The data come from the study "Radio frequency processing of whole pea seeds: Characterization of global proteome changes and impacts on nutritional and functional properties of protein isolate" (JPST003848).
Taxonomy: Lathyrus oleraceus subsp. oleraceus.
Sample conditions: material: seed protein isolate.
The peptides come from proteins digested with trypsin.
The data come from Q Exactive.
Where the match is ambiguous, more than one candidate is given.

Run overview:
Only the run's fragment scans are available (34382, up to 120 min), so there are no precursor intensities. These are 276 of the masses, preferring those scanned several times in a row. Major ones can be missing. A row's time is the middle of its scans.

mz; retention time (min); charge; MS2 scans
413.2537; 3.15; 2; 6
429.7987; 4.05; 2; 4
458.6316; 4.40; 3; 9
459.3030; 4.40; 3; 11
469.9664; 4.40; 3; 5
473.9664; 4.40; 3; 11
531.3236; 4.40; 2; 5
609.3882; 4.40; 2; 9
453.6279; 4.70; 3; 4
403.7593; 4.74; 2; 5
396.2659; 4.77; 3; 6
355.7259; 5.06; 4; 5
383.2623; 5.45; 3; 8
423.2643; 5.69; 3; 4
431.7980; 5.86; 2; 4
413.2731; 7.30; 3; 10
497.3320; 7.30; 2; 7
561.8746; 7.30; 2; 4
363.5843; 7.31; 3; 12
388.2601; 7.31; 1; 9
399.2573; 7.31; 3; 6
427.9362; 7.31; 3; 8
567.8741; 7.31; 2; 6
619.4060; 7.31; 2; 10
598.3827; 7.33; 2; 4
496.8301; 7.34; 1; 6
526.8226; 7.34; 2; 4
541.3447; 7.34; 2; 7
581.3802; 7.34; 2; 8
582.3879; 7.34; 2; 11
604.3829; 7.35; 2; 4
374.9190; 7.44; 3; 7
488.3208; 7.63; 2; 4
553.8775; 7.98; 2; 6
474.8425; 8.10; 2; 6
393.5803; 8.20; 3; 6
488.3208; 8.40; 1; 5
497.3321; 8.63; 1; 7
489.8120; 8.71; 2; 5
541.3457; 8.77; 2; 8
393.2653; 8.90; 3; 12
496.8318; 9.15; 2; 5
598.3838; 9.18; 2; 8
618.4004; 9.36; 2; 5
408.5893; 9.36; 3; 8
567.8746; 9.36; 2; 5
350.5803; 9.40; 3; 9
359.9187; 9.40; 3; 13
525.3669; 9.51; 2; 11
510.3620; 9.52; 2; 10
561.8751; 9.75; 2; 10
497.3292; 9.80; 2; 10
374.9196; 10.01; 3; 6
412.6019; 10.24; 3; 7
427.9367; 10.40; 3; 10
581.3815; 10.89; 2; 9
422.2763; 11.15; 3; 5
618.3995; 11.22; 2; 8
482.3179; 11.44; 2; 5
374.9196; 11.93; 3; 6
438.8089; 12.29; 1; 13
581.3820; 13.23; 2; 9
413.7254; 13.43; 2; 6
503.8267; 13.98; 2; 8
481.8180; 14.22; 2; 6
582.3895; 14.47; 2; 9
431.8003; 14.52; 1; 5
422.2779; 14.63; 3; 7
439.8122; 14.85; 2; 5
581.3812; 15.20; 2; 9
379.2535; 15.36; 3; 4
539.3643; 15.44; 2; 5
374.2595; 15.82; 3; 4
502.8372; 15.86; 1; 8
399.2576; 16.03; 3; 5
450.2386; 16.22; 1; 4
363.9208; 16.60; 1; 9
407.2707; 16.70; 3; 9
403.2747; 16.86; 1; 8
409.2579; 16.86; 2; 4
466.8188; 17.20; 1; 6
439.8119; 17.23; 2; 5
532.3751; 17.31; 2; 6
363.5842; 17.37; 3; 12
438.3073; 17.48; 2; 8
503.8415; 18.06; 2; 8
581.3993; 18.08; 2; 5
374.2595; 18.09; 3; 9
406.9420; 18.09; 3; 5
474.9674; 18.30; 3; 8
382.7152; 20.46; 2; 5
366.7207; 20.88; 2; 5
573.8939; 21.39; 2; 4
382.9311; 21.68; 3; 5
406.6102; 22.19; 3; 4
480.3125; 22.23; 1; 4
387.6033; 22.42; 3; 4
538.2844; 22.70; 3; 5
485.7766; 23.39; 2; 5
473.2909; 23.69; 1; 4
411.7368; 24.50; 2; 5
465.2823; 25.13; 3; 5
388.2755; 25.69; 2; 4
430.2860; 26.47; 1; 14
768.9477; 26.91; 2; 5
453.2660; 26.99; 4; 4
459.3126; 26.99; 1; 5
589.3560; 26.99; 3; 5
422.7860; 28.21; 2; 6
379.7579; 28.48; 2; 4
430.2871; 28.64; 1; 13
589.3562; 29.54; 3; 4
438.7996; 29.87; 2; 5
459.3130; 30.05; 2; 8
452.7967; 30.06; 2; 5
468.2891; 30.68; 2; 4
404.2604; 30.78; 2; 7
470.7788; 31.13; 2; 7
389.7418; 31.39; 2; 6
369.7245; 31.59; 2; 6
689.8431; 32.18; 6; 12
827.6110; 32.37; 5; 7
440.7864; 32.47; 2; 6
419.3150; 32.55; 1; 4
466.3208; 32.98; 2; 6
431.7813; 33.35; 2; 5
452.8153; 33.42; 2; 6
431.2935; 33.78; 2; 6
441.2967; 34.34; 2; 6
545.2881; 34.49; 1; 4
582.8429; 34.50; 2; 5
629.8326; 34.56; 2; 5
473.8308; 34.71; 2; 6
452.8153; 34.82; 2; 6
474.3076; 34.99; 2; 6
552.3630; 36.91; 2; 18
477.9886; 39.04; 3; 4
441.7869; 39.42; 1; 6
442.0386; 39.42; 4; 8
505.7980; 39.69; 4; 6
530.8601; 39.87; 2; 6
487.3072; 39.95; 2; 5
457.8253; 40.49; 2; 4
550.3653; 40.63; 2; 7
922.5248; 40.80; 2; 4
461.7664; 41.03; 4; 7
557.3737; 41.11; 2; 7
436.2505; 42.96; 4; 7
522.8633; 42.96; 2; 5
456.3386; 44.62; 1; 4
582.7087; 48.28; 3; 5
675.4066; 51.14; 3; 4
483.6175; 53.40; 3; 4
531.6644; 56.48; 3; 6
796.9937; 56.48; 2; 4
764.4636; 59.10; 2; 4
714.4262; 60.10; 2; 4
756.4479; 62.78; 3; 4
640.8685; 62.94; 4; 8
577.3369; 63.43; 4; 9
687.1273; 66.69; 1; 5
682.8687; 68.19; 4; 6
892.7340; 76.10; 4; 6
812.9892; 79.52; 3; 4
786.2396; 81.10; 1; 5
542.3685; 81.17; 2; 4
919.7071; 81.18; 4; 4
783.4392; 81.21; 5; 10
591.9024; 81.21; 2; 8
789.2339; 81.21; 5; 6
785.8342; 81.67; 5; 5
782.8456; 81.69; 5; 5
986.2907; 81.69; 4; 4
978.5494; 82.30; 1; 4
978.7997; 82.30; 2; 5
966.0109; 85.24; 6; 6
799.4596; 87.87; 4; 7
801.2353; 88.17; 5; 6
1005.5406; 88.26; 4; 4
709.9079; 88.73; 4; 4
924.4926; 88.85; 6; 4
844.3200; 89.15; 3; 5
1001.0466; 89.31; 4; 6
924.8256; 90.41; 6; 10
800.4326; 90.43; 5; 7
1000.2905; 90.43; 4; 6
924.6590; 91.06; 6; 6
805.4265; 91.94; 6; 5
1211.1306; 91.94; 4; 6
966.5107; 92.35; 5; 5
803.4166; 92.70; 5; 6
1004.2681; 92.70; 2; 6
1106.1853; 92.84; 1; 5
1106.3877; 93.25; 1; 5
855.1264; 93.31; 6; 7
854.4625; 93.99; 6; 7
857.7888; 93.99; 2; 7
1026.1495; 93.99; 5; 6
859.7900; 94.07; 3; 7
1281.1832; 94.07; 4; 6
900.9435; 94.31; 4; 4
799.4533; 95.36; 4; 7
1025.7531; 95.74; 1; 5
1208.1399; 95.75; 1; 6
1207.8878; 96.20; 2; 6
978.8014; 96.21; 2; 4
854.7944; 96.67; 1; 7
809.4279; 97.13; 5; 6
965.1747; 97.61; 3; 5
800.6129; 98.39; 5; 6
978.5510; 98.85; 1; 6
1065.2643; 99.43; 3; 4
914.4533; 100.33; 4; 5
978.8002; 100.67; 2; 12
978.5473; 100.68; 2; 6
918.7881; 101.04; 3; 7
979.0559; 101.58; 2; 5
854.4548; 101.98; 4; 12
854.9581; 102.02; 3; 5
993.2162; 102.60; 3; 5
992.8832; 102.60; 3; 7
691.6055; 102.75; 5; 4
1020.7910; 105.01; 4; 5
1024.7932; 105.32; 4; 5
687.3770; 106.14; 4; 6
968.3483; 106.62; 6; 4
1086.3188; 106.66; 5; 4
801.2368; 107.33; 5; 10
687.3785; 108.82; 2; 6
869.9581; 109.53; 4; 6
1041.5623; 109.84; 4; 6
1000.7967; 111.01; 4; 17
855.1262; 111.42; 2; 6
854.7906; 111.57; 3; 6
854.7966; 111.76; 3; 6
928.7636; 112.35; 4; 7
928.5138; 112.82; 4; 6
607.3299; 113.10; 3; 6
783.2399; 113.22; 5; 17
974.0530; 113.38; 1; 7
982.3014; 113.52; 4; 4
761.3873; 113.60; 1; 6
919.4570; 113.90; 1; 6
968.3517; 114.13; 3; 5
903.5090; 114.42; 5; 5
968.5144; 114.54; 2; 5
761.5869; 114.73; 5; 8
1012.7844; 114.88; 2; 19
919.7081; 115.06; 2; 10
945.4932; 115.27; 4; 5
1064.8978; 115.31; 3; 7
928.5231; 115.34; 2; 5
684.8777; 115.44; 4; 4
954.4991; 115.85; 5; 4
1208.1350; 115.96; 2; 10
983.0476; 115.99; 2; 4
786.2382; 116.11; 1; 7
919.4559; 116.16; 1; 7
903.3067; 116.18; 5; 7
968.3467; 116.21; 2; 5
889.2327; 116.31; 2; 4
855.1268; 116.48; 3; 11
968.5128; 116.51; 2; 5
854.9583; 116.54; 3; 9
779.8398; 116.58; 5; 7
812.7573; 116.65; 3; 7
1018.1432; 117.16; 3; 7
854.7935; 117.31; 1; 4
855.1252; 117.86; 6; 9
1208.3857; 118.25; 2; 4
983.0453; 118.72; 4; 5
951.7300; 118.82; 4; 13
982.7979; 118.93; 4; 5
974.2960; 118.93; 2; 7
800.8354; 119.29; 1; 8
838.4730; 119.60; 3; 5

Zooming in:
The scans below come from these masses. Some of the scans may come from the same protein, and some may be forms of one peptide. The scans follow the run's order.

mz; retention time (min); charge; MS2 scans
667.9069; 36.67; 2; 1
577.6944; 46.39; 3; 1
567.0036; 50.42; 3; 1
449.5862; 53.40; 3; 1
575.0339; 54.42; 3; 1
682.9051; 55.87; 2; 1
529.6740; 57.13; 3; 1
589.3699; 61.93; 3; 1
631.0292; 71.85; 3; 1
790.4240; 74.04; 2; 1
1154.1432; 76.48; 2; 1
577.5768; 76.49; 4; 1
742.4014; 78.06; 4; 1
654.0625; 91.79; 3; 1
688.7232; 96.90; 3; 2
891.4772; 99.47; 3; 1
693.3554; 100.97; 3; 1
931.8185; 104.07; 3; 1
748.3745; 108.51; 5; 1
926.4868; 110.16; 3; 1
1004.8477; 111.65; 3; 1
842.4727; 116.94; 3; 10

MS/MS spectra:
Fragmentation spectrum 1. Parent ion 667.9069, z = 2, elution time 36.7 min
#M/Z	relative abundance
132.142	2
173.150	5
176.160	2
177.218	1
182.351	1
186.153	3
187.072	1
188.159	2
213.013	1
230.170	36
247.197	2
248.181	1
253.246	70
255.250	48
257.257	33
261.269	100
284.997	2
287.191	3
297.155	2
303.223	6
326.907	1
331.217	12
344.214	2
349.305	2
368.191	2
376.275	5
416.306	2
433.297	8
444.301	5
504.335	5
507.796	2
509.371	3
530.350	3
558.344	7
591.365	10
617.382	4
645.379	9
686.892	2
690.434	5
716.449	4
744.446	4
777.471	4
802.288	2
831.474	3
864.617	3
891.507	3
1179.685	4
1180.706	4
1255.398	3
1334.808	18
First choice: [TMT6plex]-TLNSVSAGK[TMT6plex] (prob. 99%)
Protein: 26S proteasome non-ATPase regulatory subunit 12 A, variant 2 (KIW84_071340, A0A9D4ZVW5)
Fragment ions: 230.170 (tag ion), 303.223 (a1), 331.217 (b1), 376.275 (y1), 416.306 (a2), 433.297 (y2), 444.301 (b2), 504.335 (y3), 530.350 (a3), 558.344 (b3), 591.365 (y4), 617.382 (a4), 645.379 (b4), 690.434 (y5), 716.449 (a5), 744.446 (b5), 777.471 (y6), 831.474 (b6), 891.507 (y7), 1334.808 (precursor)

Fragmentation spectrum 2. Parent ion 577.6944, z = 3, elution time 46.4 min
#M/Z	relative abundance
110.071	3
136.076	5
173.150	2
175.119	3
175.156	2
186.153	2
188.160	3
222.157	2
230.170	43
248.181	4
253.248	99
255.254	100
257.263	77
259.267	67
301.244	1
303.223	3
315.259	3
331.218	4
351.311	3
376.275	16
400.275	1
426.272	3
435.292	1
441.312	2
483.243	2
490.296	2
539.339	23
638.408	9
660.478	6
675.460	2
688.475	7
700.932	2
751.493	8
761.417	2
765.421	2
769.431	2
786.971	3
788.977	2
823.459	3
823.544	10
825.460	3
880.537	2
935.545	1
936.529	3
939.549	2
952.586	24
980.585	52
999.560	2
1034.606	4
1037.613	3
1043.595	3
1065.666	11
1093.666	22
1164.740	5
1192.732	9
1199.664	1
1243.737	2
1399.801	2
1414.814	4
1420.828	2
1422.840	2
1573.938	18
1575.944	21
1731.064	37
First choice: [TMT6plex]-TK[TMT6plex]YELVYK[TMT6plex] (prob. 99%)
Protein: glycerophosphodiester phosphodiesterase (KIW84_020282, A0A9D5B2C6)
Fragment ions: 136.076 (immonium Y), 230.170 (tag ion), 303.223 (a1), 331.218 (b1), 376.275 (y1), 426.272 (b3 2+), 539.339 (y2), 638.408 (y3), 660.478 (a2), 688.475 (b2), 700.932 (y7 2+), 751.493 (y4), 823.544 (a3), 880.537 (y5), 952.586 (a4), 980.585 (b4), 1043.595 (y6), 1065.666 (a5), 1093.666 (b5), 1164.740 (a6), 1192.732 (b6), 1731.064 (precursor)

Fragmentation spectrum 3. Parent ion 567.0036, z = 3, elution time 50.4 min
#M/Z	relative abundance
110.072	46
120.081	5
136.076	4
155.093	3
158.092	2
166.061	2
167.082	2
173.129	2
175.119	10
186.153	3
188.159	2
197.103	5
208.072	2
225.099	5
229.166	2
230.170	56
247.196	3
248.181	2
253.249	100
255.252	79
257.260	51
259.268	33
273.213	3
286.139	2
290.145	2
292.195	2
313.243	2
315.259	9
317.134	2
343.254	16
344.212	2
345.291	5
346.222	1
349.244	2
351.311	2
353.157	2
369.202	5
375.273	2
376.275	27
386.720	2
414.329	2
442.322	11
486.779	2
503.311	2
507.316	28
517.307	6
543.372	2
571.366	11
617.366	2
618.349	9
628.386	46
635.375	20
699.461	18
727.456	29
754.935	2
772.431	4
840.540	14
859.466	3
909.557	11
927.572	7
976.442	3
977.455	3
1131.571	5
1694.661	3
First choice: [TMT6plex]-IVEGVLSHQMK[TMT6plex] (prob. 99%)
Protein: ERBB-3 BINDING PROTEIN 1 (KIW84_056729, A0A9D4X406)
Fragment ions: 110.072 (immonium H), 230.170 (tag ion), 286.139 (VEG internal), 315.259 (a1), 343.254 (b1), 353.157 (SHQ internal), 376.275 (y1), 386.720 (y4 2+), 414.329 (a2), 442.322 (b2), 486.779 (y6 2+), 507.316 (y2), 543.372 (a3), 571.366 (b3), 617.366 (y3-H2O), 618.349 (y3-NH3), 628.386 (b4), 635.375 (y3), 699.461 (a5), 727.456 (b5), 772.431 (y4), 840.540 (b6), 859.466 (y5), 909.557 (b7-H2O), 927.572 (b7)

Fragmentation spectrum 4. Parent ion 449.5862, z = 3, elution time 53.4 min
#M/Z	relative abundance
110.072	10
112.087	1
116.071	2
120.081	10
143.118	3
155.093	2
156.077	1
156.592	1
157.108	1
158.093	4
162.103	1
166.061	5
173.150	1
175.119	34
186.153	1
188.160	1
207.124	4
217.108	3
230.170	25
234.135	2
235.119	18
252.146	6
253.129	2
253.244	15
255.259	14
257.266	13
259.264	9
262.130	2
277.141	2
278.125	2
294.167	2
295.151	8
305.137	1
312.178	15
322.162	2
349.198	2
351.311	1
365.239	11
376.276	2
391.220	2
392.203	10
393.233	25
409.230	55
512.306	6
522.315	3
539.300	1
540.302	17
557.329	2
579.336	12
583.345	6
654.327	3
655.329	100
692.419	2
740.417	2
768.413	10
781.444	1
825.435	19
First choice: [TMT6plex]-YFDLGLPHR (prob. 99%)
Protein: Isocitrate dehydrogenase [NADP] (KIW84_021451, A0A9D4YBP9)
Fragment ions: 110.072 (immonium H), 112.087 (immonium R-NH3), 120.081 (immonium F), 156.592 (y2 2+), 157.108 (y1-H2O), 158.093 (y1-NH3), 175.119 (y1), 207.124 (PH-CO internal), 230.170 (tag ion), 235.119 (PH internal), 294.167 (y2-H2O), 295.151 (y2-NH3), 312.178 (y2), 365.239 (a1), 391.220 (y3-H2O), 392.203 (y3-NH3), 393.233 (b1), 409.230 (y3), 512.306 (a2), 522.315 (y4), 540.302 (b2), 579.336 (y5), 655.329 (b3), 692.419 (y6), 740.417 (a4), 768.413 (b4), 825.435 (b5)

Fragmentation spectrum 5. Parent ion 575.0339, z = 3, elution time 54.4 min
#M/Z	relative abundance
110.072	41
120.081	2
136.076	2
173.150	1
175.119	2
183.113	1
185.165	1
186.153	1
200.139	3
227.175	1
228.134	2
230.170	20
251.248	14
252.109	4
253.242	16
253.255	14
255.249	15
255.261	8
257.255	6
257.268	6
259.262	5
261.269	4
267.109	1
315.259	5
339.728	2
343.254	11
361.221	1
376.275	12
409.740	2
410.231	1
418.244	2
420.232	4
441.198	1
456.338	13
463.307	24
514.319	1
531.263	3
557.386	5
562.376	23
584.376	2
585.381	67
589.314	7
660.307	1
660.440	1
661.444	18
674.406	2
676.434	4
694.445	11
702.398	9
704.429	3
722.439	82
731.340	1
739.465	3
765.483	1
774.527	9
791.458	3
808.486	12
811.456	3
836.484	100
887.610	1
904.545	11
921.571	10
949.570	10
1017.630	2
First choice: [TMT6plex]-IIEHNILVVSK[TMT6plex] (prob. 99%)
Protein: 26S proteasome non-ATPase regulatory subunit 12 A, variant 2 (KIW84_071340, A0A9D4ZVW5)
Fragment ions: 110.072 (immonium H), 200.139 (NI-CO internal), 227.175 (IL internal), 228.134 (NI internal), 230.170 (tag ion), 252.109 (HN internal), 267.109 (EH internal), 315.259 (a1), 343.254 (b1), 376.275 (y1), 409.740 (b5-H2O 2+), 410.231 (b5-NH3 2+), 456.338 (b2), 463.307 (y2), 557.386 (a3), 562.376 (y3), 585.381 (b3), 661.444 (y4), 694.445 (a4), 704.429 (b4-H2O), 722.439 (b4), 774.527 (y5), 808.486 (a5), 836.484 (b5), 887.610 (y6), 921.571 (a6), 949.570 (b6)

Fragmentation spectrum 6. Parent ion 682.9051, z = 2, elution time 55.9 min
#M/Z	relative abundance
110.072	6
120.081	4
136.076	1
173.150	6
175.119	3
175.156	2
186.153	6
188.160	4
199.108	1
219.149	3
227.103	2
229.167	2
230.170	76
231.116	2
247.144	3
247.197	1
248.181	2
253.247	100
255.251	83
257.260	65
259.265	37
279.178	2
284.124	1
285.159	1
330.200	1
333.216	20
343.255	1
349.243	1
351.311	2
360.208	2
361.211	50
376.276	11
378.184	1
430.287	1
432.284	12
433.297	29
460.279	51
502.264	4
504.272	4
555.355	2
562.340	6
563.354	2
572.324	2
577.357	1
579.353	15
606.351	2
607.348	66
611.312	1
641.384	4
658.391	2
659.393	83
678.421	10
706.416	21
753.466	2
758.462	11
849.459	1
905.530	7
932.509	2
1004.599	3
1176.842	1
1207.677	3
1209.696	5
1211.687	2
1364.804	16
First choice: [TMT6plex]-MVFVPEGK[TMT6plex] (prob. 99%)
Protein: Isocitrate dehydrogenase [NADP] (KIW84_021451, A0A9D4YBP9)
Fragment ions: 120.081 (immonium F), 199.108 (PE-CO internal), 219.149 (VF-CO internal), 227.103 (PE internal), 230.170 (tag ion), 247.144 (VF internal), 284.124 (PEG internal), 330.200 (y4 2+), 333.216 (a1), 361.211 (b1), 376.276 (y1), 432.284 (a2), 433.297 (y2), 460.279 (b2), 562.340 (y3), 579.353 (a3), 607.348 (b3), 641.384 (y4-H2O), 659.393 (y4), 678.421 (a4), 706.416 (b4), 758.462 (y5), 905.530 (y6), 932.509 (b6), 1004.599 (y7), 1364.804 (precursor)

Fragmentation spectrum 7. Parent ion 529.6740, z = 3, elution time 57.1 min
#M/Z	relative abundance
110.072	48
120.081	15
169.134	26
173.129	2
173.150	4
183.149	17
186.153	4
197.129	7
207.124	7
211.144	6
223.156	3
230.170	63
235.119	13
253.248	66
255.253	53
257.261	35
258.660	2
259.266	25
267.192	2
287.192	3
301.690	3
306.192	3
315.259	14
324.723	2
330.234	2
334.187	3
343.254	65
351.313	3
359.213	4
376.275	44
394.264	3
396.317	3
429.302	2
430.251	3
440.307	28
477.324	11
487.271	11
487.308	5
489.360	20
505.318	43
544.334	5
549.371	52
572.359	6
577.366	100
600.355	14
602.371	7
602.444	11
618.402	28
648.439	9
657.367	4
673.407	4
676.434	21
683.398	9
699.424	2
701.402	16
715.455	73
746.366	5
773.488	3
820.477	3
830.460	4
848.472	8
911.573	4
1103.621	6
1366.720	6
First choice: [TMT6plex]-LPHVPVPLEK[TMT6plex] (prob. 99%)
Protein: 4-hydroxy-tetrahydrodipicolinate synthase (KIW84_044989, A0A9D4XHV2)
Fragment ions: 110.072 (immonium H), 169.134 (VP-CO internal), 183.149 (PL-CO internal), 197.129 (VP internal), 207.124 (PH-CO internal), 211.144 (PL internal), 230.170 (tag ion), 235.119 (PH internal), 315.259 (a1), 334.187 (PHV internal), 343.254 (b1), 376.275 (y1), 440.307 (b2), 487.308 (y2-H2O), 505.318 (y2), 549.371 (a3), 577.366 (b3), 618.402 (y3), 648.439 (a4), 676.434 (b4), 715.455 (y4), 773.488 (b5), 911.573 (y6)
Probably co-isolated: [TMT6plex]-EAGLTFHLLK[TMT6plex] [z=3] - 430.251 (b2), 487.271 (b3), 489.360 (y2), 600.355 (b4), 602.444 (y3), 701.402 (b5), 848.472 (b6)

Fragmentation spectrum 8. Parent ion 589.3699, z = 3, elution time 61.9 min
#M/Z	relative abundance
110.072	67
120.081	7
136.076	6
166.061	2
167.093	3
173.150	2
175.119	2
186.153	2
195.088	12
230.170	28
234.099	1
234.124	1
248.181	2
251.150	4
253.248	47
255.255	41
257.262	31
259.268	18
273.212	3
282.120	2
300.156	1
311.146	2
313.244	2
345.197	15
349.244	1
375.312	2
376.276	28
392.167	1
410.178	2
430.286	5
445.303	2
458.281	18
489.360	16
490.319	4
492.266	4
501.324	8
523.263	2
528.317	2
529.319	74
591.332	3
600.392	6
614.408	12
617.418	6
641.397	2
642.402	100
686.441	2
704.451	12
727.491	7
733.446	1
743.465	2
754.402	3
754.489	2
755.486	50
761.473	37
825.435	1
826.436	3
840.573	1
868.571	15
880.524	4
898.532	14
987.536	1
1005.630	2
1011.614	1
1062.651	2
First choice: [TMT6plex]-DLALILHGSQLK[TMT6plex] (prob. 99%)
Protein: Isocitrate dehydrogenase [NADP] (KIW84_021451, A0A9D4YBP9)
Fragment ions: 110.072 (immonium H), 167.093 (HG-CO internal), 195.088 (HG internal), 230.170 (tag ion), 251.150 (LH internal), 282.120 (HGS internal), 345.197 (b1), 376.276 (y1), 410.178 (HGSQ internal), 430.286 (a2), 458.281 (b2), 489.360 (y2), 501.324 (a3), 529.319 (b3), 600.392 (y3-NH3), 614.408 (a4), 617.418 (y3), 642.402 (b4), 686.441 (y4-H2O), 704.451 (y4), 727.491 (a5), 743.465 (y5-H2O), 755.486 (b5), 761.473 (y5), 840.573 (a6), 868.571 (b6), 880.524 (y6-H2O), 898.532 (y6), 1005.630 (b7), 1011.614 (y7), 1062.651 (b8)

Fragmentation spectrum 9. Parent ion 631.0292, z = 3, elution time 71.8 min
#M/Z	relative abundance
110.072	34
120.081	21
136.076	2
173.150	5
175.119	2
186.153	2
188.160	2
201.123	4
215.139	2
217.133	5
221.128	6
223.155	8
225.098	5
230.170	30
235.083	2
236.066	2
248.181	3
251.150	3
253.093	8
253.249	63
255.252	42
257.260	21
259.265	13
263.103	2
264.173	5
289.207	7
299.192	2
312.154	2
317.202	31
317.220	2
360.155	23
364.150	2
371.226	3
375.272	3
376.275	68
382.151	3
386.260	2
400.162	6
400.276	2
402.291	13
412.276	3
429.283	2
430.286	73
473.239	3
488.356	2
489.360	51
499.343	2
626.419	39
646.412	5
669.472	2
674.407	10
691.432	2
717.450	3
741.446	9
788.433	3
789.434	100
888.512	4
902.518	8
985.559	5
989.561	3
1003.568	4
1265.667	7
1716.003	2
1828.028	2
First choice: [TMT6plex]-SLPFDITFDHIK[TMT6plex] (prob. 99%)
Protein: Cytochrome P450 (KIW84_076392, A0A9D4VY23)
Fragment ions: 110.072 (immonium H), 120.081 (immonium F), 215.139 (IT internal), 223.155 (HI-CO internal), 225.098 (DH-CO internal), 230.170 (tag ion), 251.150 (HI internal), 253.093 (DH internal), 263.103 (FD internal), 289.207 (a1), 317.202 (b1), 360.155 (PFD internal), 364.150 (TFD internal), 371.226 (y4 2+), 376.275 (y1), 400.162 (FDH internal), 402.291 (a2), 412.276 (b2-H2O), 430.286 (b2), 473.239 (LPFD internal), 489.360 (y2), 499.343 (a3), 626.419 (y3), 646.412 (a4), 674.407 (b4), 741.446 (y4), 789.434 (b5), 888.512 (y5), 902.518 (b6), 985.559 (b7-H2O), 989.561 (y6), 1003.568 (b7), 1265.667 (b9)

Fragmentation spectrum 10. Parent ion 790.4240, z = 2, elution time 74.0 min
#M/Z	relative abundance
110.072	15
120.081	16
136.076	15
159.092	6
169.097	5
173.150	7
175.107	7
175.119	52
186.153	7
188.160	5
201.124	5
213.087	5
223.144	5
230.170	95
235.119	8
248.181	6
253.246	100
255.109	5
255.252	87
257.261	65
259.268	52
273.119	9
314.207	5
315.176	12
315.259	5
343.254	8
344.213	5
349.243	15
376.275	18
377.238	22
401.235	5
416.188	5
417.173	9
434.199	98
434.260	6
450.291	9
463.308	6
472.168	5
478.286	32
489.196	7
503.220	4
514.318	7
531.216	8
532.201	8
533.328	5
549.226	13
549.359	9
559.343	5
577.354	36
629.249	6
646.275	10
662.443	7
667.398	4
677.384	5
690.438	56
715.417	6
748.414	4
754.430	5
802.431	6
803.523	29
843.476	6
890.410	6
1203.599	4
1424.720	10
First choice: [TMT6plex]-FTVLLMPN[Deamidated]GSDR (prob. 99%)
Protein: ERBB-3 BINDING PROTEIN 1 (KIW84_056729, A0A9D4X406)
Fragment ions: 120.081 (immonium F), 175.119 (y1), 201.124 (TV internal), 213.087 (PN[Deamidated] internal), 230.170 (tag ion), 273.119 (y2-NH3), 314.207 (TVL internal), 349.243 (a1), 377.238 (b1), 416.188 (y4-H2O), 417.173 (y4-NH3), 434.199 (y4), 450.291 (a2), 472.168 (PN[Deamidated]GSD internal), 478.286 (b2), 531.216 (y5-H2O), 532.201 (y5-NH3), 549.226 (y5), 549.359 (a3), 559.343 (b3-H2O), 577.354 (b3), 629.249 (y6-NH3), 646.275 (y6), 662.443 (a4), 690.438 (b4), 803.523 (b5), 890.410 (y8), 1203.599 (y11)

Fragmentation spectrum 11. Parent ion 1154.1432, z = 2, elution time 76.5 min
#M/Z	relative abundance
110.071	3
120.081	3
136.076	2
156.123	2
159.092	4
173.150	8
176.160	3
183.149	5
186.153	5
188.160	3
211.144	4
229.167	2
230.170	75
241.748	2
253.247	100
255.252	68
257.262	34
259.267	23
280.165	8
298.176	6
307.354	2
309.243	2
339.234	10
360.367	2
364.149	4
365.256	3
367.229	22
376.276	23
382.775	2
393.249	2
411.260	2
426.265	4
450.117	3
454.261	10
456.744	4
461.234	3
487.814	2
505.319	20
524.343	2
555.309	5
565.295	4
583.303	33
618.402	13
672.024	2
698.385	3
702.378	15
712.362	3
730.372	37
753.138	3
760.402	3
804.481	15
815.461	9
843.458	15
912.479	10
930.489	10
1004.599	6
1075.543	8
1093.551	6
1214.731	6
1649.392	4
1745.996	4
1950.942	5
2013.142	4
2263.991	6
First choice: [TMT6plex]-HSEFISYPISLWIEK[TMT6plex] (prob. 99%)
Protein: Histidine kinase/HSP90-like ATPase domain-containing protein (KIW84_054678, A0A9D5AIS4)
Fragment ions: 110.071 (immonium H), 120.081 (immonium F), 136.076 (immonium Y), 159.092 (immonium W), 230.170 (tag ion), 280.165 (PIS-H2O internal), 298.176 (PIS internal), 339.234 (a1), 364.149 (SEF internal), 367.229 (b1), 376.276 (y1), 411.260 (PISL internal), 426.265 (a2), 454.261 (b2), 505.319 (y2), 555.309 (a3), 565.295 (b3-H2O), 583.303 (b3), 618.402 (y3), 702.378 (a4), 712.362 (b4-H2O), 730.372 (b4), 804.481 (y4), 815.461 (a5), 843.458 (b5), 912.479 (b6-H2O), 930.489 (b6), 1004.599 (y6), 1075.543 (b7-H2O), 1093.551 (b7), 1214.731 (y8)

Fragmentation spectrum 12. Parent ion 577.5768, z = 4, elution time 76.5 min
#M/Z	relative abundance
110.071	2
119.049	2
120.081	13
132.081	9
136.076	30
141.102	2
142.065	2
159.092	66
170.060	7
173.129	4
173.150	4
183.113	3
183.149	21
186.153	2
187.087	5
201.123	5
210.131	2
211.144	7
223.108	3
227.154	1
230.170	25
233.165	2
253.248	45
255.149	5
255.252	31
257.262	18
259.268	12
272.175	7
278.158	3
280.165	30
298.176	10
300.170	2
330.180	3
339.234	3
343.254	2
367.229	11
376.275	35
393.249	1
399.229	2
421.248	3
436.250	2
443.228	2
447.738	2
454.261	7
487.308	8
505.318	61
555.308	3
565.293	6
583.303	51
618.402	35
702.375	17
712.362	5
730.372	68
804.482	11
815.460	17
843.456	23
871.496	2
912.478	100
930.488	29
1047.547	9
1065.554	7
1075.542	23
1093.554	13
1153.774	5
The same neutral mass as scan 11, at another charge and at about the same time. Recurring here: that scan's b4, b5, b6, b7, y1, y2, y3 and y4.
First choice: [TMT6plex]-HSEFISYPISLWIEK[TMT6plex] (prob. 99%)
Protein: Histidine kinase/HSP90-like ATPase domain-containing protein (KIW84_054678, A0A9D5AIS4)
Fragment ions: 110.071 (immonium H), 120.081 (immonium F), 136.076 (immonium Y), 159.092 (immonium W), 173.129 (IS-CO internal), 183.113 (IS-H2O internal), 183.149 (PI-CO internal), 201.123 (IS internal), 211.144 (PI internal), 230.170 (tag ion), 272.175 (LW-CO internal), 280.165 (PIS-H2O internal), 298.176 (PIS internal), 300.170 (LW internal), 339.234 (a1), 367.229 (b1), 376.275 (y1), 436.250 (b2-H2O), 454.261 (b2), 487.308 (y2-H2O), 505.318 (y2), 555.308 (a3), 565.293 (b3-H2O), 583.303 (b3), 618.402 (y3), 702.375 (a4), 712.362 (b4-H2O), 730.372 (b4), 804.482 (y4), 815.460 (a5), 843.456 (b5), 912.478 (b6-H2O), 930.488 (b6), 1065.554 (a7), 1075.542 (b7-H2O), 1093.554 (b7)

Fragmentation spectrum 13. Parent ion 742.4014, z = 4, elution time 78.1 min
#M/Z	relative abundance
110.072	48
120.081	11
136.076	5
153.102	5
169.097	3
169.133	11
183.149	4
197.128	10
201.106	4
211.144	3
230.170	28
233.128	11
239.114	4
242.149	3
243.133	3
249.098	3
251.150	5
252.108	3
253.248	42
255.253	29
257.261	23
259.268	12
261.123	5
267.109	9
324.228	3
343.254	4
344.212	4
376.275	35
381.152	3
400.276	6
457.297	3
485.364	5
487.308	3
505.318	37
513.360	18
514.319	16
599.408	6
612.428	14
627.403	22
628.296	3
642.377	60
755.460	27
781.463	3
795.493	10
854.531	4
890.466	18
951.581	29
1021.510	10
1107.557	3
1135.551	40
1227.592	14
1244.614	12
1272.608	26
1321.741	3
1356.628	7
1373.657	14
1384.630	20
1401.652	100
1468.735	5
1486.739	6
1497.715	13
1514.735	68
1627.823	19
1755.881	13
First choice: [+229.1629]-LGLVEC[+45.9877]MNHELLQPYPVLHEK[+229.1629] (prob. 90%)
Protein: ERBB-3 BINDING PROTEIN 1 (KIW84_056729, A0A9D4X406)
Fragment ions: 110.072 (immonium H), 136.076 (immonium Y), 169.133 (PV-CO internal), 197.128 (PV internal), 230.170 (tag ion), 233.128 (PY-CO internal), 239.114 (HE-CO internal), 242.149 (LQ internal), 243.133 (EL internal), 249.098 (HE-H2O internal), 251.150 (LH internal), 252.108 (NH internal), 261.123 (PY internal), 267.109 (HE internal), 343.254 (b1), 376.275 (y1), 381.152 (NHE internal), 400.276 (b2), 485.364 (a3), 487.308 (y2-H2O), 505.318 (y2), 513.360 (b3), 612.428 (b4), 628.296 (b9-NH3 2+), 642.377 (y3), 755.460 (y4), 854.531 (y5), 890.466 (b6), 951.581 (y6), 1021.510 (b7), 1107.557 (a8), 1135.551 (b8), 1244.614 (a9), 1272.608 (b9), 1321.741 (y9-H2O), 1373.657 (a10), 1384.630 (b10-NH3), 1401.652 (b10), 1486.739 (a11), 1497.715 (b11-NH3), 1514.735 (b11), 1627.823 (b12), 1755.881 (b13)

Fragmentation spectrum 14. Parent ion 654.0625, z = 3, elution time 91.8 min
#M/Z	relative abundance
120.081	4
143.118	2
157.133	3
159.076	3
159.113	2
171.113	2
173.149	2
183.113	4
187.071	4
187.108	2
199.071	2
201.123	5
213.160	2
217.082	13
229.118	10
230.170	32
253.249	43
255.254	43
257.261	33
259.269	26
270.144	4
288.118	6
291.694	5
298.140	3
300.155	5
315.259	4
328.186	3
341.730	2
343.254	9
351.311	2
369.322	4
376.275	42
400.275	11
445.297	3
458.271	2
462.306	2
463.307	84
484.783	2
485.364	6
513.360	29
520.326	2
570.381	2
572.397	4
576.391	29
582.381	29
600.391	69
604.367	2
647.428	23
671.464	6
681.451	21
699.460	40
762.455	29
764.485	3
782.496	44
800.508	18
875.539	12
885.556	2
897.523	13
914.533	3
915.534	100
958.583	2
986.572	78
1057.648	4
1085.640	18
First choice: [TMT6plex]-LGLSVTDAVIDALSK[TMT6plex] (prob. 99%)
Protein: glycerophosphodiester phosphodiesterase (KIW84_020282, A0A9D5B2C6)
Fragment ions: 143.118 (GL-CO internal), 159.076 (DA-CO internal), 159.113 (SV-CO internal), 171.113 (GL internal), 183.113 (LS-H2O internal), 187.071 (DA internal), 187.108 (SV internal), 199.071 (TD-H2O internal), 201.123 (LS internal), 213.160 (VI internal), 217.082 (TD internal), 229.118 (ID internal), 230.170 (tag ion), 288.118 (TDA internal), 300.155 (IDA internal), 315.259 (a1), 328.186 (VID internal), 343.254 (b1), 376.275 (y1), 400.275 (b2), 445.297 (y2-H2O), 463.307 (y2), 485.364 (a3), 513.360 (b3), 572.397 (a4), 576.391 (y3), 582.381 (b4-H2O), 600.391 (b4), 647.428 (y4), 671.464 (a5), 681.451 (b5-H2O), 699.460 (b5), 762.455 (y5), 782.496 (b6-H2O), 800.508 (b6), 875.539 (y6), 897.523 (b7-H2O), 915.534 (b7), 986.572 (b8), 1057.648 (a9), 1085.640 (b9)

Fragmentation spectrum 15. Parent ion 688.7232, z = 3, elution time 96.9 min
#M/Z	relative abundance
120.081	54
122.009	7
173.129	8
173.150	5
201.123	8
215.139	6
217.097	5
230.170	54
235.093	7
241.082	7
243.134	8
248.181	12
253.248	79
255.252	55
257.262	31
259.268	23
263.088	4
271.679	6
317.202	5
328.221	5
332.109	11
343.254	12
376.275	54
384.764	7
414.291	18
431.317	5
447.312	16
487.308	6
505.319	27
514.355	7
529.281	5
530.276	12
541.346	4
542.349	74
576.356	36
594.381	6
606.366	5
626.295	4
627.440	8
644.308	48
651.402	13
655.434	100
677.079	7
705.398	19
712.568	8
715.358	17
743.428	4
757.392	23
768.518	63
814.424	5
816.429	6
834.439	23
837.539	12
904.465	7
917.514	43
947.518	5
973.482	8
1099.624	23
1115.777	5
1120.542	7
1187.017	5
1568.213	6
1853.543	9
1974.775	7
First choice: [+229.1629]-LAQLLC[+45.9877]LSLEEAEK[+229.1629] (prob. 90%)
Protein: 26S proteasome non-ATPase regulatory subunit 12 A, variant 2 (KIW84_071340, A0A9D4ZVW5)
Fragment ions: 173.129 (LS-CO internal), 201.123 (LS internal), 215.139 (LE-CO internal), 230.170 (tag ion), 235.093 (LC[+45.9877]-CO internal), 243.134 (LE internal), 263.088 (LC[+45.9877] internal), 343.254 (b1), 376.275 (y1), 414.291 (b2), 487.308 (y2-H2O), 505.319 (y2), 514.355 (a3), 542.349 (b3), 576.356 (y3), 627.440 (a4), 655.434 (b4), 705.398 (y4), 768.518 (b5), 816.429 (y5-H2O), 834.439 (y5), 917.514 (b6), 947.518 (y6), 1099.624 (b8-H2O)

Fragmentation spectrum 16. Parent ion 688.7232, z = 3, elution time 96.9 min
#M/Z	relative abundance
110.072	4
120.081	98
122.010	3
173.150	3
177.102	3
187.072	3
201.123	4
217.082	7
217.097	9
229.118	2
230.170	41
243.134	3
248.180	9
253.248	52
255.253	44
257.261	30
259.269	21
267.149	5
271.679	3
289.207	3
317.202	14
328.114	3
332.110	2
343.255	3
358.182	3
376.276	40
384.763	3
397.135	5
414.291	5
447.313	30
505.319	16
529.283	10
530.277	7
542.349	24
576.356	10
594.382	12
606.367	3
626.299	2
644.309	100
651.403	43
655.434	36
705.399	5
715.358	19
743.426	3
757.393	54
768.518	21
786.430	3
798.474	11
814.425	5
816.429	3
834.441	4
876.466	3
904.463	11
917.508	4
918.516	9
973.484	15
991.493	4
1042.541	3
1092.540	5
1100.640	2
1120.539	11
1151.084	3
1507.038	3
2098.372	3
The same precursor as scan 15 and at about the same time. Recurring here: scan 15's b4, b5, b6, y1, y2, y3, y4 and y5.
First choice: [+229.1629]-LAQLLC[+45.9877]LSLEEAEK[+229.1629] (prob. 90%)
Protein: 26S proteasome non-ATPase regulatory subunit 12 A, variant 2 (KIW84_071340, A0A9D4ZVW5)
Fragment ions: 230.170 (tag ion), 343.255 (b1), 376.276 (y1), 414.291 (b2), 505.319 (y2), 542.349 (b3), 576.356 (y3), 655.434 (b4), 705.399 (y4), 768.518 (b5), 816.429 (y5-H2O), 834.441 (y5), 917.508 (b6)

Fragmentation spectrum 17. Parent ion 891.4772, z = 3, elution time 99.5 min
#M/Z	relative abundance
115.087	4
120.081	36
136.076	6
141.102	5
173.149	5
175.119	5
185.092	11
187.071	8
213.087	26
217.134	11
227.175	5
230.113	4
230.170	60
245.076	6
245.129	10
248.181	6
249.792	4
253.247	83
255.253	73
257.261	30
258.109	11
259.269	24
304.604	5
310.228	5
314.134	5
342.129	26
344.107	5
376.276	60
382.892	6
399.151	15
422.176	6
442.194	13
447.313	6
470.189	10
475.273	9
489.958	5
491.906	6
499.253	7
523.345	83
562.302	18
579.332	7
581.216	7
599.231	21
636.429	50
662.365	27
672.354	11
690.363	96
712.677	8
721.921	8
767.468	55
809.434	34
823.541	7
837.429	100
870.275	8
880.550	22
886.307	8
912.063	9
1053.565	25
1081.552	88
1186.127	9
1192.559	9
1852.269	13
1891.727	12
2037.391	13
First choice: [TMT6plex]-TSGSQFPFPDEGAELLMLFK[TMT6plex] (prob. 99%)
Protein: Long-chain-alcohol oxidase (KIW84_031998, A0A9D4XWW0)
Fragment ions: 120.081 (immonium F), 185.092 (PD-CO internal), 187.071 (EG internal), 213.087 (PD internal), 217.134 (FP-CO internal), 227.175 (LL internal), 230.170 (tag ion), 245.076 (DE internal), 245.129 (FP internal), 258.109 (EGA internal), 342.129 (PDE internal), 376.276 (y1), 399.151 (PDEG internal), 470.189 (PDEGA internal), 475.273 (b3), 523.345 (y2), 562.302 (b4), 599.231 (PDEGAE internal), 636.429 (y3), 662.365 (a5), 672.354 (b5-H2O), 690.363 (b5), 767.468 (y4), 809.434 (a6), 837.429 (b6), 880.550 (y5), 1081.552 (b8)

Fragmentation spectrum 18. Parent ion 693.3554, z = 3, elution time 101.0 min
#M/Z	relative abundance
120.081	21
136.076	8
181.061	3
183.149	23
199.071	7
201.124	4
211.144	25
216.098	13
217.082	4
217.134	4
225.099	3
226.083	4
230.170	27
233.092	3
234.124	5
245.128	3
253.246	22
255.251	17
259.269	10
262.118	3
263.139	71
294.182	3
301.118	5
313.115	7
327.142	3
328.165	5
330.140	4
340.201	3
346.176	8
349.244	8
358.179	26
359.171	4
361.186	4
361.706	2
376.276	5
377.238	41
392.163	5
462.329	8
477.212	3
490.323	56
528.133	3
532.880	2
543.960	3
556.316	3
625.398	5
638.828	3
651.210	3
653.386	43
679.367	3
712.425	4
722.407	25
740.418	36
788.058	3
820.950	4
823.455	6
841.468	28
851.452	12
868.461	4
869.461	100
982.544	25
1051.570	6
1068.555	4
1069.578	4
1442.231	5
First choice: [TMT6plex]-FIYSEISQNFPIM[Oxidation]PF (prob. 95%)
Protein: ERBB-3 BINDING PROTEIN 1 (KIW84_056729, A0A9D4X406)
Fragment ions: 120.081 (immonium F), 136.076 (immonium Y), 183.149 (PI-CO internal), 199.071 (SE-H2O internal), 201.124 (IS internal), 211.144 (PI internal), 216.098 (SQ internal), 217.082 (SE internal), 230.170 (tag ion), 234.124 (NF-CO internal), 245.128 (y2-H2O), 262.118 (NF internal), 263.139 (y2), 330.140 (SQN internal), 346.176 (y3-CH4SO), 349.244 (a1), 358.179 (PIM[Oxidation] internal), 359.171 (NFP internal), 377.238 (b1), 392.163 (y3-H2O), 462.329 (a2), 477.212 (SQNF internal), 490.323 (b2), 556.316 (y5-CH4SO), 653.386 (b3), 712.425 (a4), 722.407 (b4-H2O), 740.418 (b4), 841.468 (a5), 851.452 (b5-H2O), 869.461 (b5), 982.544 (b6), 1051.570 (b7-H2O), 1069.578 (b7)

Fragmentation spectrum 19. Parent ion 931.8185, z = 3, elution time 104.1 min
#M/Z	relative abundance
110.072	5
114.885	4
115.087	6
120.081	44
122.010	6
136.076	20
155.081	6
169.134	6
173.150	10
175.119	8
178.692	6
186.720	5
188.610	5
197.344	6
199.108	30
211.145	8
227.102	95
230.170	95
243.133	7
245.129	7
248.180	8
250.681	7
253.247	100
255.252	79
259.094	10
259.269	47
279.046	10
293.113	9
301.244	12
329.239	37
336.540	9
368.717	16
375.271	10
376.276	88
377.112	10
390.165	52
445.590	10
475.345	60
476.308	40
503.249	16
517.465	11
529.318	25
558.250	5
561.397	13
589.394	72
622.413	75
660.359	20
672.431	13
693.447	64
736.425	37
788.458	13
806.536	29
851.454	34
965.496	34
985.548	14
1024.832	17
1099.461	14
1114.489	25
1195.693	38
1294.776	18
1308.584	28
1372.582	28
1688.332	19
First choice: [+229.1629]-VFIM[+15.9949]DNC[+45.9877]EELIPEYLAFVK[+229.1629] (prob. 90%)
Protein: Histidine kinase/HSP90-like ATPase domain-containing protein (KIW84_054678, A0A9D5AIS4)
Fragment ions: 120.081 (immonium F), 136.076 (immonium Y), 199.108 (PE-CO internal), 211.145 (IP internal), 227.102 (PE internal), 230.170 (tag ion), 243.133 (EL internal), 259.094 (EE internal), 279.046 (C[+45.9877]E internal), 293.113 (EY internal), 301.244 (a1), 329.239 (b1), 376.276 (y1), 377.112 (M[+15.9949]DN internal), 390.165 (PEY internal), 475.345 (y2), 476.308 (b2), 503.249 (IPEY internal), 561.397 (a3), 589.394 (b3), 622.413 (y3), 672.431 (b4-CH4SO), 693.447 (y4), 736.425 (b4), 806.536 (y5), 851.454 (b5), 965.496 (b6), 1114.489 (b7), 1195.693 (y8), 1308.584 (b9-CH4SO), 1372.582 (b9)

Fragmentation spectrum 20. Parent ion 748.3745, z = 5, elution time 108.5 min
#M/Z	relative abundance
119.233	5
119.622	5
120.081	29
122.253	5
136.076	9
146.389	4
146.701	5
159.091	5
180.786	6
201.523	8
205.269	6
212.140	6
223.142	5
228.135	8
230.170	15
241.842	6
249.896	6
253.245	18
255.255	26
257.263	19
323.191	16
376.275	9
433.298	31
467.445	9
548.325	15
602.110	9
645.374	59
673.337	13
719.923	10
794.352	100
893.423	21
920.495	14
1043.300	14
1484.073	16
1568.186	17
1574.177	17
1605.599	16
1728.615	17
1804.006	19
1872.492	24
First choice: [+229.1629]-NYDGDVQSDFLAQGFGSLGLMTSVLVC[+45.9877]PDGK[+229.1629] (prob. 60%)
Protein: Isocitrate dehydrogenase [NADP] (KIW84_021451, A0A9D4YBP9), if the peptide is right
Fragment ions: 120.081 (immonium F), 136.076 (immonium Y), 228.135 (VQ internal), 230.170 (tag ion), 323.191 (y4 2+), 376.275 (y1), 433.298 (y2), 548.325 (y3), 645.374 (y4), 794.352 (b5), 893.423 (b6)

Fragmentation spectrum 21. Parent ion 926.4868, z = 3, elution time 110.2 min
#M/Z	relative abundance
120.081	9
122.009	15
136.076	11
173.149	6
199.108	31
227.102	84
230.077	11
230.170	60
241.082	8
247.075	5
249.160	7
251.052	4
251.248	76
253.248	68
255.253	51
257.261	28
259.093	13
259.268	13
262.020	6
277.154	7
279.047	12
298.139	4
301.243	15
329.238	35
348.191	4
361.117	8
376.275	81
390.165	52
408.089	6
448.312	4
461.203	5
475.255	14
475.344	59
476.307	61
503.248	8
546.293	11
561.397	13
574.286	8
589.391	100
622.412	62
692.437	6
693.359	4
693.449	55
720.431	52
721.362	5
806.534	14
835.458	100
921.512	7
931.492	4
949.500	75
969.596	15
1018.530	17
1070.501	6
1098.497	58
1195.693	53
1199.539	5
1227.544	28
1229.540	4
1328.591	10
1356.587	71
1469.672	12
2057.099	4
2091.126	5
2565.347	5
Against scan 19, the neutral mass is about 16.00 Da lighter. Recurring here: scan 19's b2, b3, y1, y2, y3, y4, y5 and y8. Shifted by that mass: scan 19's b4 to 720.431, b5 to 835.458, b6 to 949.500, b7 to 1098.497, b9 to 1356.587.
First choice: [+229.1629]-VFIMDNC[+45.9877]EELIPEYLAFVK[+229.1629] (prob. 90%)
Protein: Histidine kinase/HSP90-like ATPase domain-containing protein (KIW84_054678, A0A9D5AIS4)
Fragment ions: 120.081 (immonium F), 136.076 (immonium Y), 199.108 (PE-CO internal), 227.102 (PE internal), 230.077 (DN internal), 230.170 (tag ion), 241.082 (EE-H2O internal), 247.075 (MD internal), 249.160 (YL-CO internal), 251.052 (C[+45.9877]E-CO internal), 259.093 (EE internal), 277.154 (YL internal), 279.047 (C[+45.9877]E internal), 301.243 (a1), 329.238 (b1), 348.191 (YLA internal), 361.117 (MDN internal), 376.275 (y1), 390.165 (PEY internal), 408.089 (C[+45.9877]EE internal), 448.312 (a2), 475.344 (y2), 476.307 (b2), 503.248 (IPEY internal), 561.397 (a3), 574.286 (PEYLA internal), 589.391 (b3), 622.412 (y3), 692.437 (a4), 693.449 (y4), 720.431 (b4), 806.534 (y5), 835.458 (b5), 921.512 (a6), 931.492 (b6-H2O), 949.500 (b6), 969.596 (y6), 1070.501 (a7), 1098.497 (b7), 1195.693 (y8), 1199.539 (a8), 1227.544 (b8), 1328.591 (a9), 1356.587 (b9), 1469.672 (b10)

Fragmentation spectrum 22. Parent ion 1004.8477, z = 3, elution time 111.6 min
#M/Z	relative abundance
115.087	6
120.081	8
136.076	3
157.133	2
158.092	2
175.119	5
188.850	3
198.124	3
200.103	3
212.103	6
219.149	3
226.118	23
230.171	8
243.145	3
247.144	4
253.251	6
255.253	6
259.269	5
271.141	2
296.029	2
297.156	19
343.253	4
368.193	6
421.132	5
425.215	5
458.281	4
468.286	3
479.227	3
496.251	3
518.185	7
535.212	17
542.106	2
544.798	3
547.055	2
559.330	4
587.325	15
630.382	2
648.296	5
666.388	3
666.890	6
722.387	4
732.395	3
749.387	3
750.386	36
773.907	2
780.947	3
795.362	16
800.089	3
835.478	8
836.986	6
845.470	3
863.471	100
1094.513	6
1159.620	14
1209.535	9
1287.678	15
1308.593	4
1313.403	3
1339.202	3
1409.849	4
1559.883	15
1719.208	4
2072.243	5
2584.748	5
First choice: [+229.1629]-LDEYIPQAAGAVFVVDALDFLPNC[+45.9877]R selected as M+1 (prob. 90%)
Protein: Signal recognition particle receptor subunit beta (KIW84_074198, A0A9D4VS40)
Fragment ions: 120.081 (immonium F), 136.076 (immonium Y), 158.092 (y1-NH3), 175.119 (y1), 198.124 (PQ-CO internal), 200.103 (QA internal), 212.103 (PN internal), 219.149 (VF-CO internal), 226.118 (PQ internal), 230.171 (tag ion), 247.144 (VF internal), 271.141 (QAA internal), 297.156 (PQA internal), 343.253 (b1), 368.193 (PQAA internal), 421.132 (y3-NH3), 425.215 (PQAAG internal), 458.281 (b2), 496.251 (PQAAGA internal), 518.185 (y4-NH3), 535.212 (y4), 559.330 (a3), 587.325 (b3), 648.296 (y5), 722.387 (a4), 750.386 (b4), 795.362 (y6), 835.478 (a5), 845.470 (b5-H2O), 863.471 (b5), 1094.513 (y9), 1159.620 (b8), 1209.535 (y10), 1287.678 (b10), 1308.593 (y11)

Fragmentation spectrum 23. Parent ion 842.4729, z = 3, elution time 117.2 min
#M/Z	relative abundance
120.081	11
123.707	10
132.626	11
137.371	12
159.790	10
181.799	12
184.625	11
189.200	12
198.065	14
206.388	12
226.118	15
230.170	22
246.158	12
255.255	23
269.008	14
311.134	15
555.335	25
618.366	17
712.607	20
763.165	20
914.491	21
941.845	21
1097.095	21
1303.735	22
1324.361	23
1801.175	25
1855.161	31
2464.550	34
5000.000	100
First choice: not identified

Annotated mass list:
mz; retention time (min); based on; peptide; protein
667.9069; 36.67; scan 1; [TMT6plex]-TLNSVSAGK[TMT6plex]; 26S proteasome non-ATPase regulatory subunit 12 A, variant 2 (A0A9D4ZVW5)
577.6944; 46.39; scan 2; [TMT6plex]-TK[TMT6plex]YELVYK[TMT6plex]; glycerophosphodiester phosphodiesterase (A0A9D5B2C6)
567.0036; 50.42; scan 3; [TMT6plex]-IVEGVLSHQMK[TMT6plex]; ERBB-3 BINDING PROTEIN 1 (A0A9D4X406)
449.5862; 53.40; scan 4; [TMT6plex]-YFDLGLPHR; Isocitrate dehydrogenase [NADP] (A0A9D4YBP9)
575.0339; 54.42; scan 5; [TMT6plex]-IIEHNILVVSK[TMT6plex]; 26S proteasome non-ATPase regulatory subunit 12 A, variant 2 (A0A9D4ZVW5)
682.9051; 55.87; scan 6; [TMT6plex]-MVFVPEGK[TMT6plex]; Isocitrate dehydrogenase [NADP] (A0A9D4YBP9)
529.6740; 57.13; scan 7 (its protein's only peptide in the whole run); [TMT6plex]-LPHVPVPLEK[TMT6plex]; 4-hydroxy-tetrahydrodipicolinate synthase (A0A9D4XHV2) (rests on one peptide)
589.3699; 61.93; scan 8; [TMT6plex]-DLALILHGSQLK[TMT6plex]; Isocitrate dehydrogenase [NADP] (A0A9D4YBP9)
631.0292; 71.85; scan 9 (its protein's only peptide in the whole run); [TMT6plex]-SLPFDITFDHIK[TMT6plex]; Cytochrome P450 (A0A9D4VY23) (rests on one peptide)
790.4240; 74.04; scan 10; [TMT6plex]-FTVLLMPN[Deamidated]GSDR; ERBB-3 BINDING PROTEIN 1 (A0A9D4X406)
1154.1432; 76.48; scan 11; [TMT6plex]-HSEFISYPISLWIEK[TMT6plex]; Histidine kinase/HSP90-like ATPase domain-containing protein (A0A9D5AIS4)
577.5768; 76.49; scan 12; [TMT6plex]-HSEFISYPISLWIEK[TMT6plex]; Histidine kinase/HSP90-like ATPase domain-containing protein (A0A9D5AIS4)
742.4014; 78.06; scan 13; [+229.1629]-LGLVEC[+45.9877]MNHELLQPYPVLHEK[+229.1629]; ERBB-3 BINDING PROTEIN 1 (A0A9D4X406)
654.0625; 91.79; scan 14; [TMT6plex]-LGLSVTDAVIDALSK[TMT6plex]; glycerophosphodiester phosphodiesterase (A0A9D5B2C6)
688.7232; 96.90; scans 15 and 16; [+229.1629]-LAQLLC[+45.9877]LSLEEAEK[+229.1629]; 26S proteasome non-ATPase regulatory subunit 12 A, variant 2 (A0A9D4ZVW5)
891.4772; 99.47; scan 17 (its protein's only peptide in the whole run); [TMT6plex]-TSGSQFPFPDEGAELLMLFK[TMT6plex]; Long-chain-alcohol oxidase (A0A9D4XWW0) (rests on one peptide)
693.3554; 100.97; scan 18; [TMT6plex]-FIYSEISQNFPIM[Oxidation]PF; ERBB-3 BINDING PROTEIN 1 (A0A9D4X406)
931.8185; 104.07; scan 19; [+229.1629]-VFIM[+15.9949]DNC[+45.9877]EELIPEYLAFVK[+229.1629]; Histidine kinase/HSP90-like ATPase domain-containing protein (A0A9D5AIS4)
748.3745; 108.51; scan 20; [+229.1629]-NYDGDVQSDFLAQGFGSLGLMTSVLVC[+45.9877]PDGK[+229.1629] (uncertain); Isocitrate dehydrogenase [NADP] (A0A9D4YBP9), if the peptide is right
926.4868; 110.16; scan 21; [+229.1629]-VFIMDNC[+45.9877]EELIPEYLAFVK[+229.1629]; Histidine kinase/HSP90-like ATPase domain-containing protein (A0A9D5AIS4)
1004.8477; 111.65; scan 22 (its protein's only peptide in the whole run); [+229.1629]-LDEYIPQAAGAVFVVDALDFLPNC[+45.9877]R selected as M+1; Signal recognition particle receptor subunit beta (A0A9D4VS40) (rests on one peptide)
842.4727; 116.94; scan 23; unknown; -

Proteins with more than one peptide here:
- Scans 1, 5, 15 and 16: 3 peptides of 26S proteasome non-ATPase regulatory subunit 12 A, variant 2 (KIW84_071340, A0A9D4ZVW5). These scans cover residues 94-102, 340-350 and 360-373 of its 441 residues.
- Scans 2 and 14: 2 peptides of glycerophosphodiester phosphodiesterase (KIW84_020282, A0A9D5B2C6). These scans cover residues 508-522 and 550-557 of its 758 residues.
- Scans 3, 10, 13 and 18: 4 peptides of ERBB-3 BINDING PROTEIN 1 (KIW84_056729, A0A9D4X406). These scans cover residues 179-189, 261-275, 287-307 and 317-328 of its 396 residues.
- Scans 4, 6 and 8: 3 peptides of Isocitrate dehydrogenase [NADP] (KIW84_021451, A0A9D4YBP9). These scans cover residues 43-51, 156-163 and 377-388 of its 412 residues. Scan 20 may belong here too.
- Scans 11, 12, 19 and 21: 2 peptides of Histidine kinase/HSP90-like ATPase domain-containing protein (KIW84_054678, A0A9D5AIS4). These scans cover residues 198-212 and 339-357 of its 699 residues.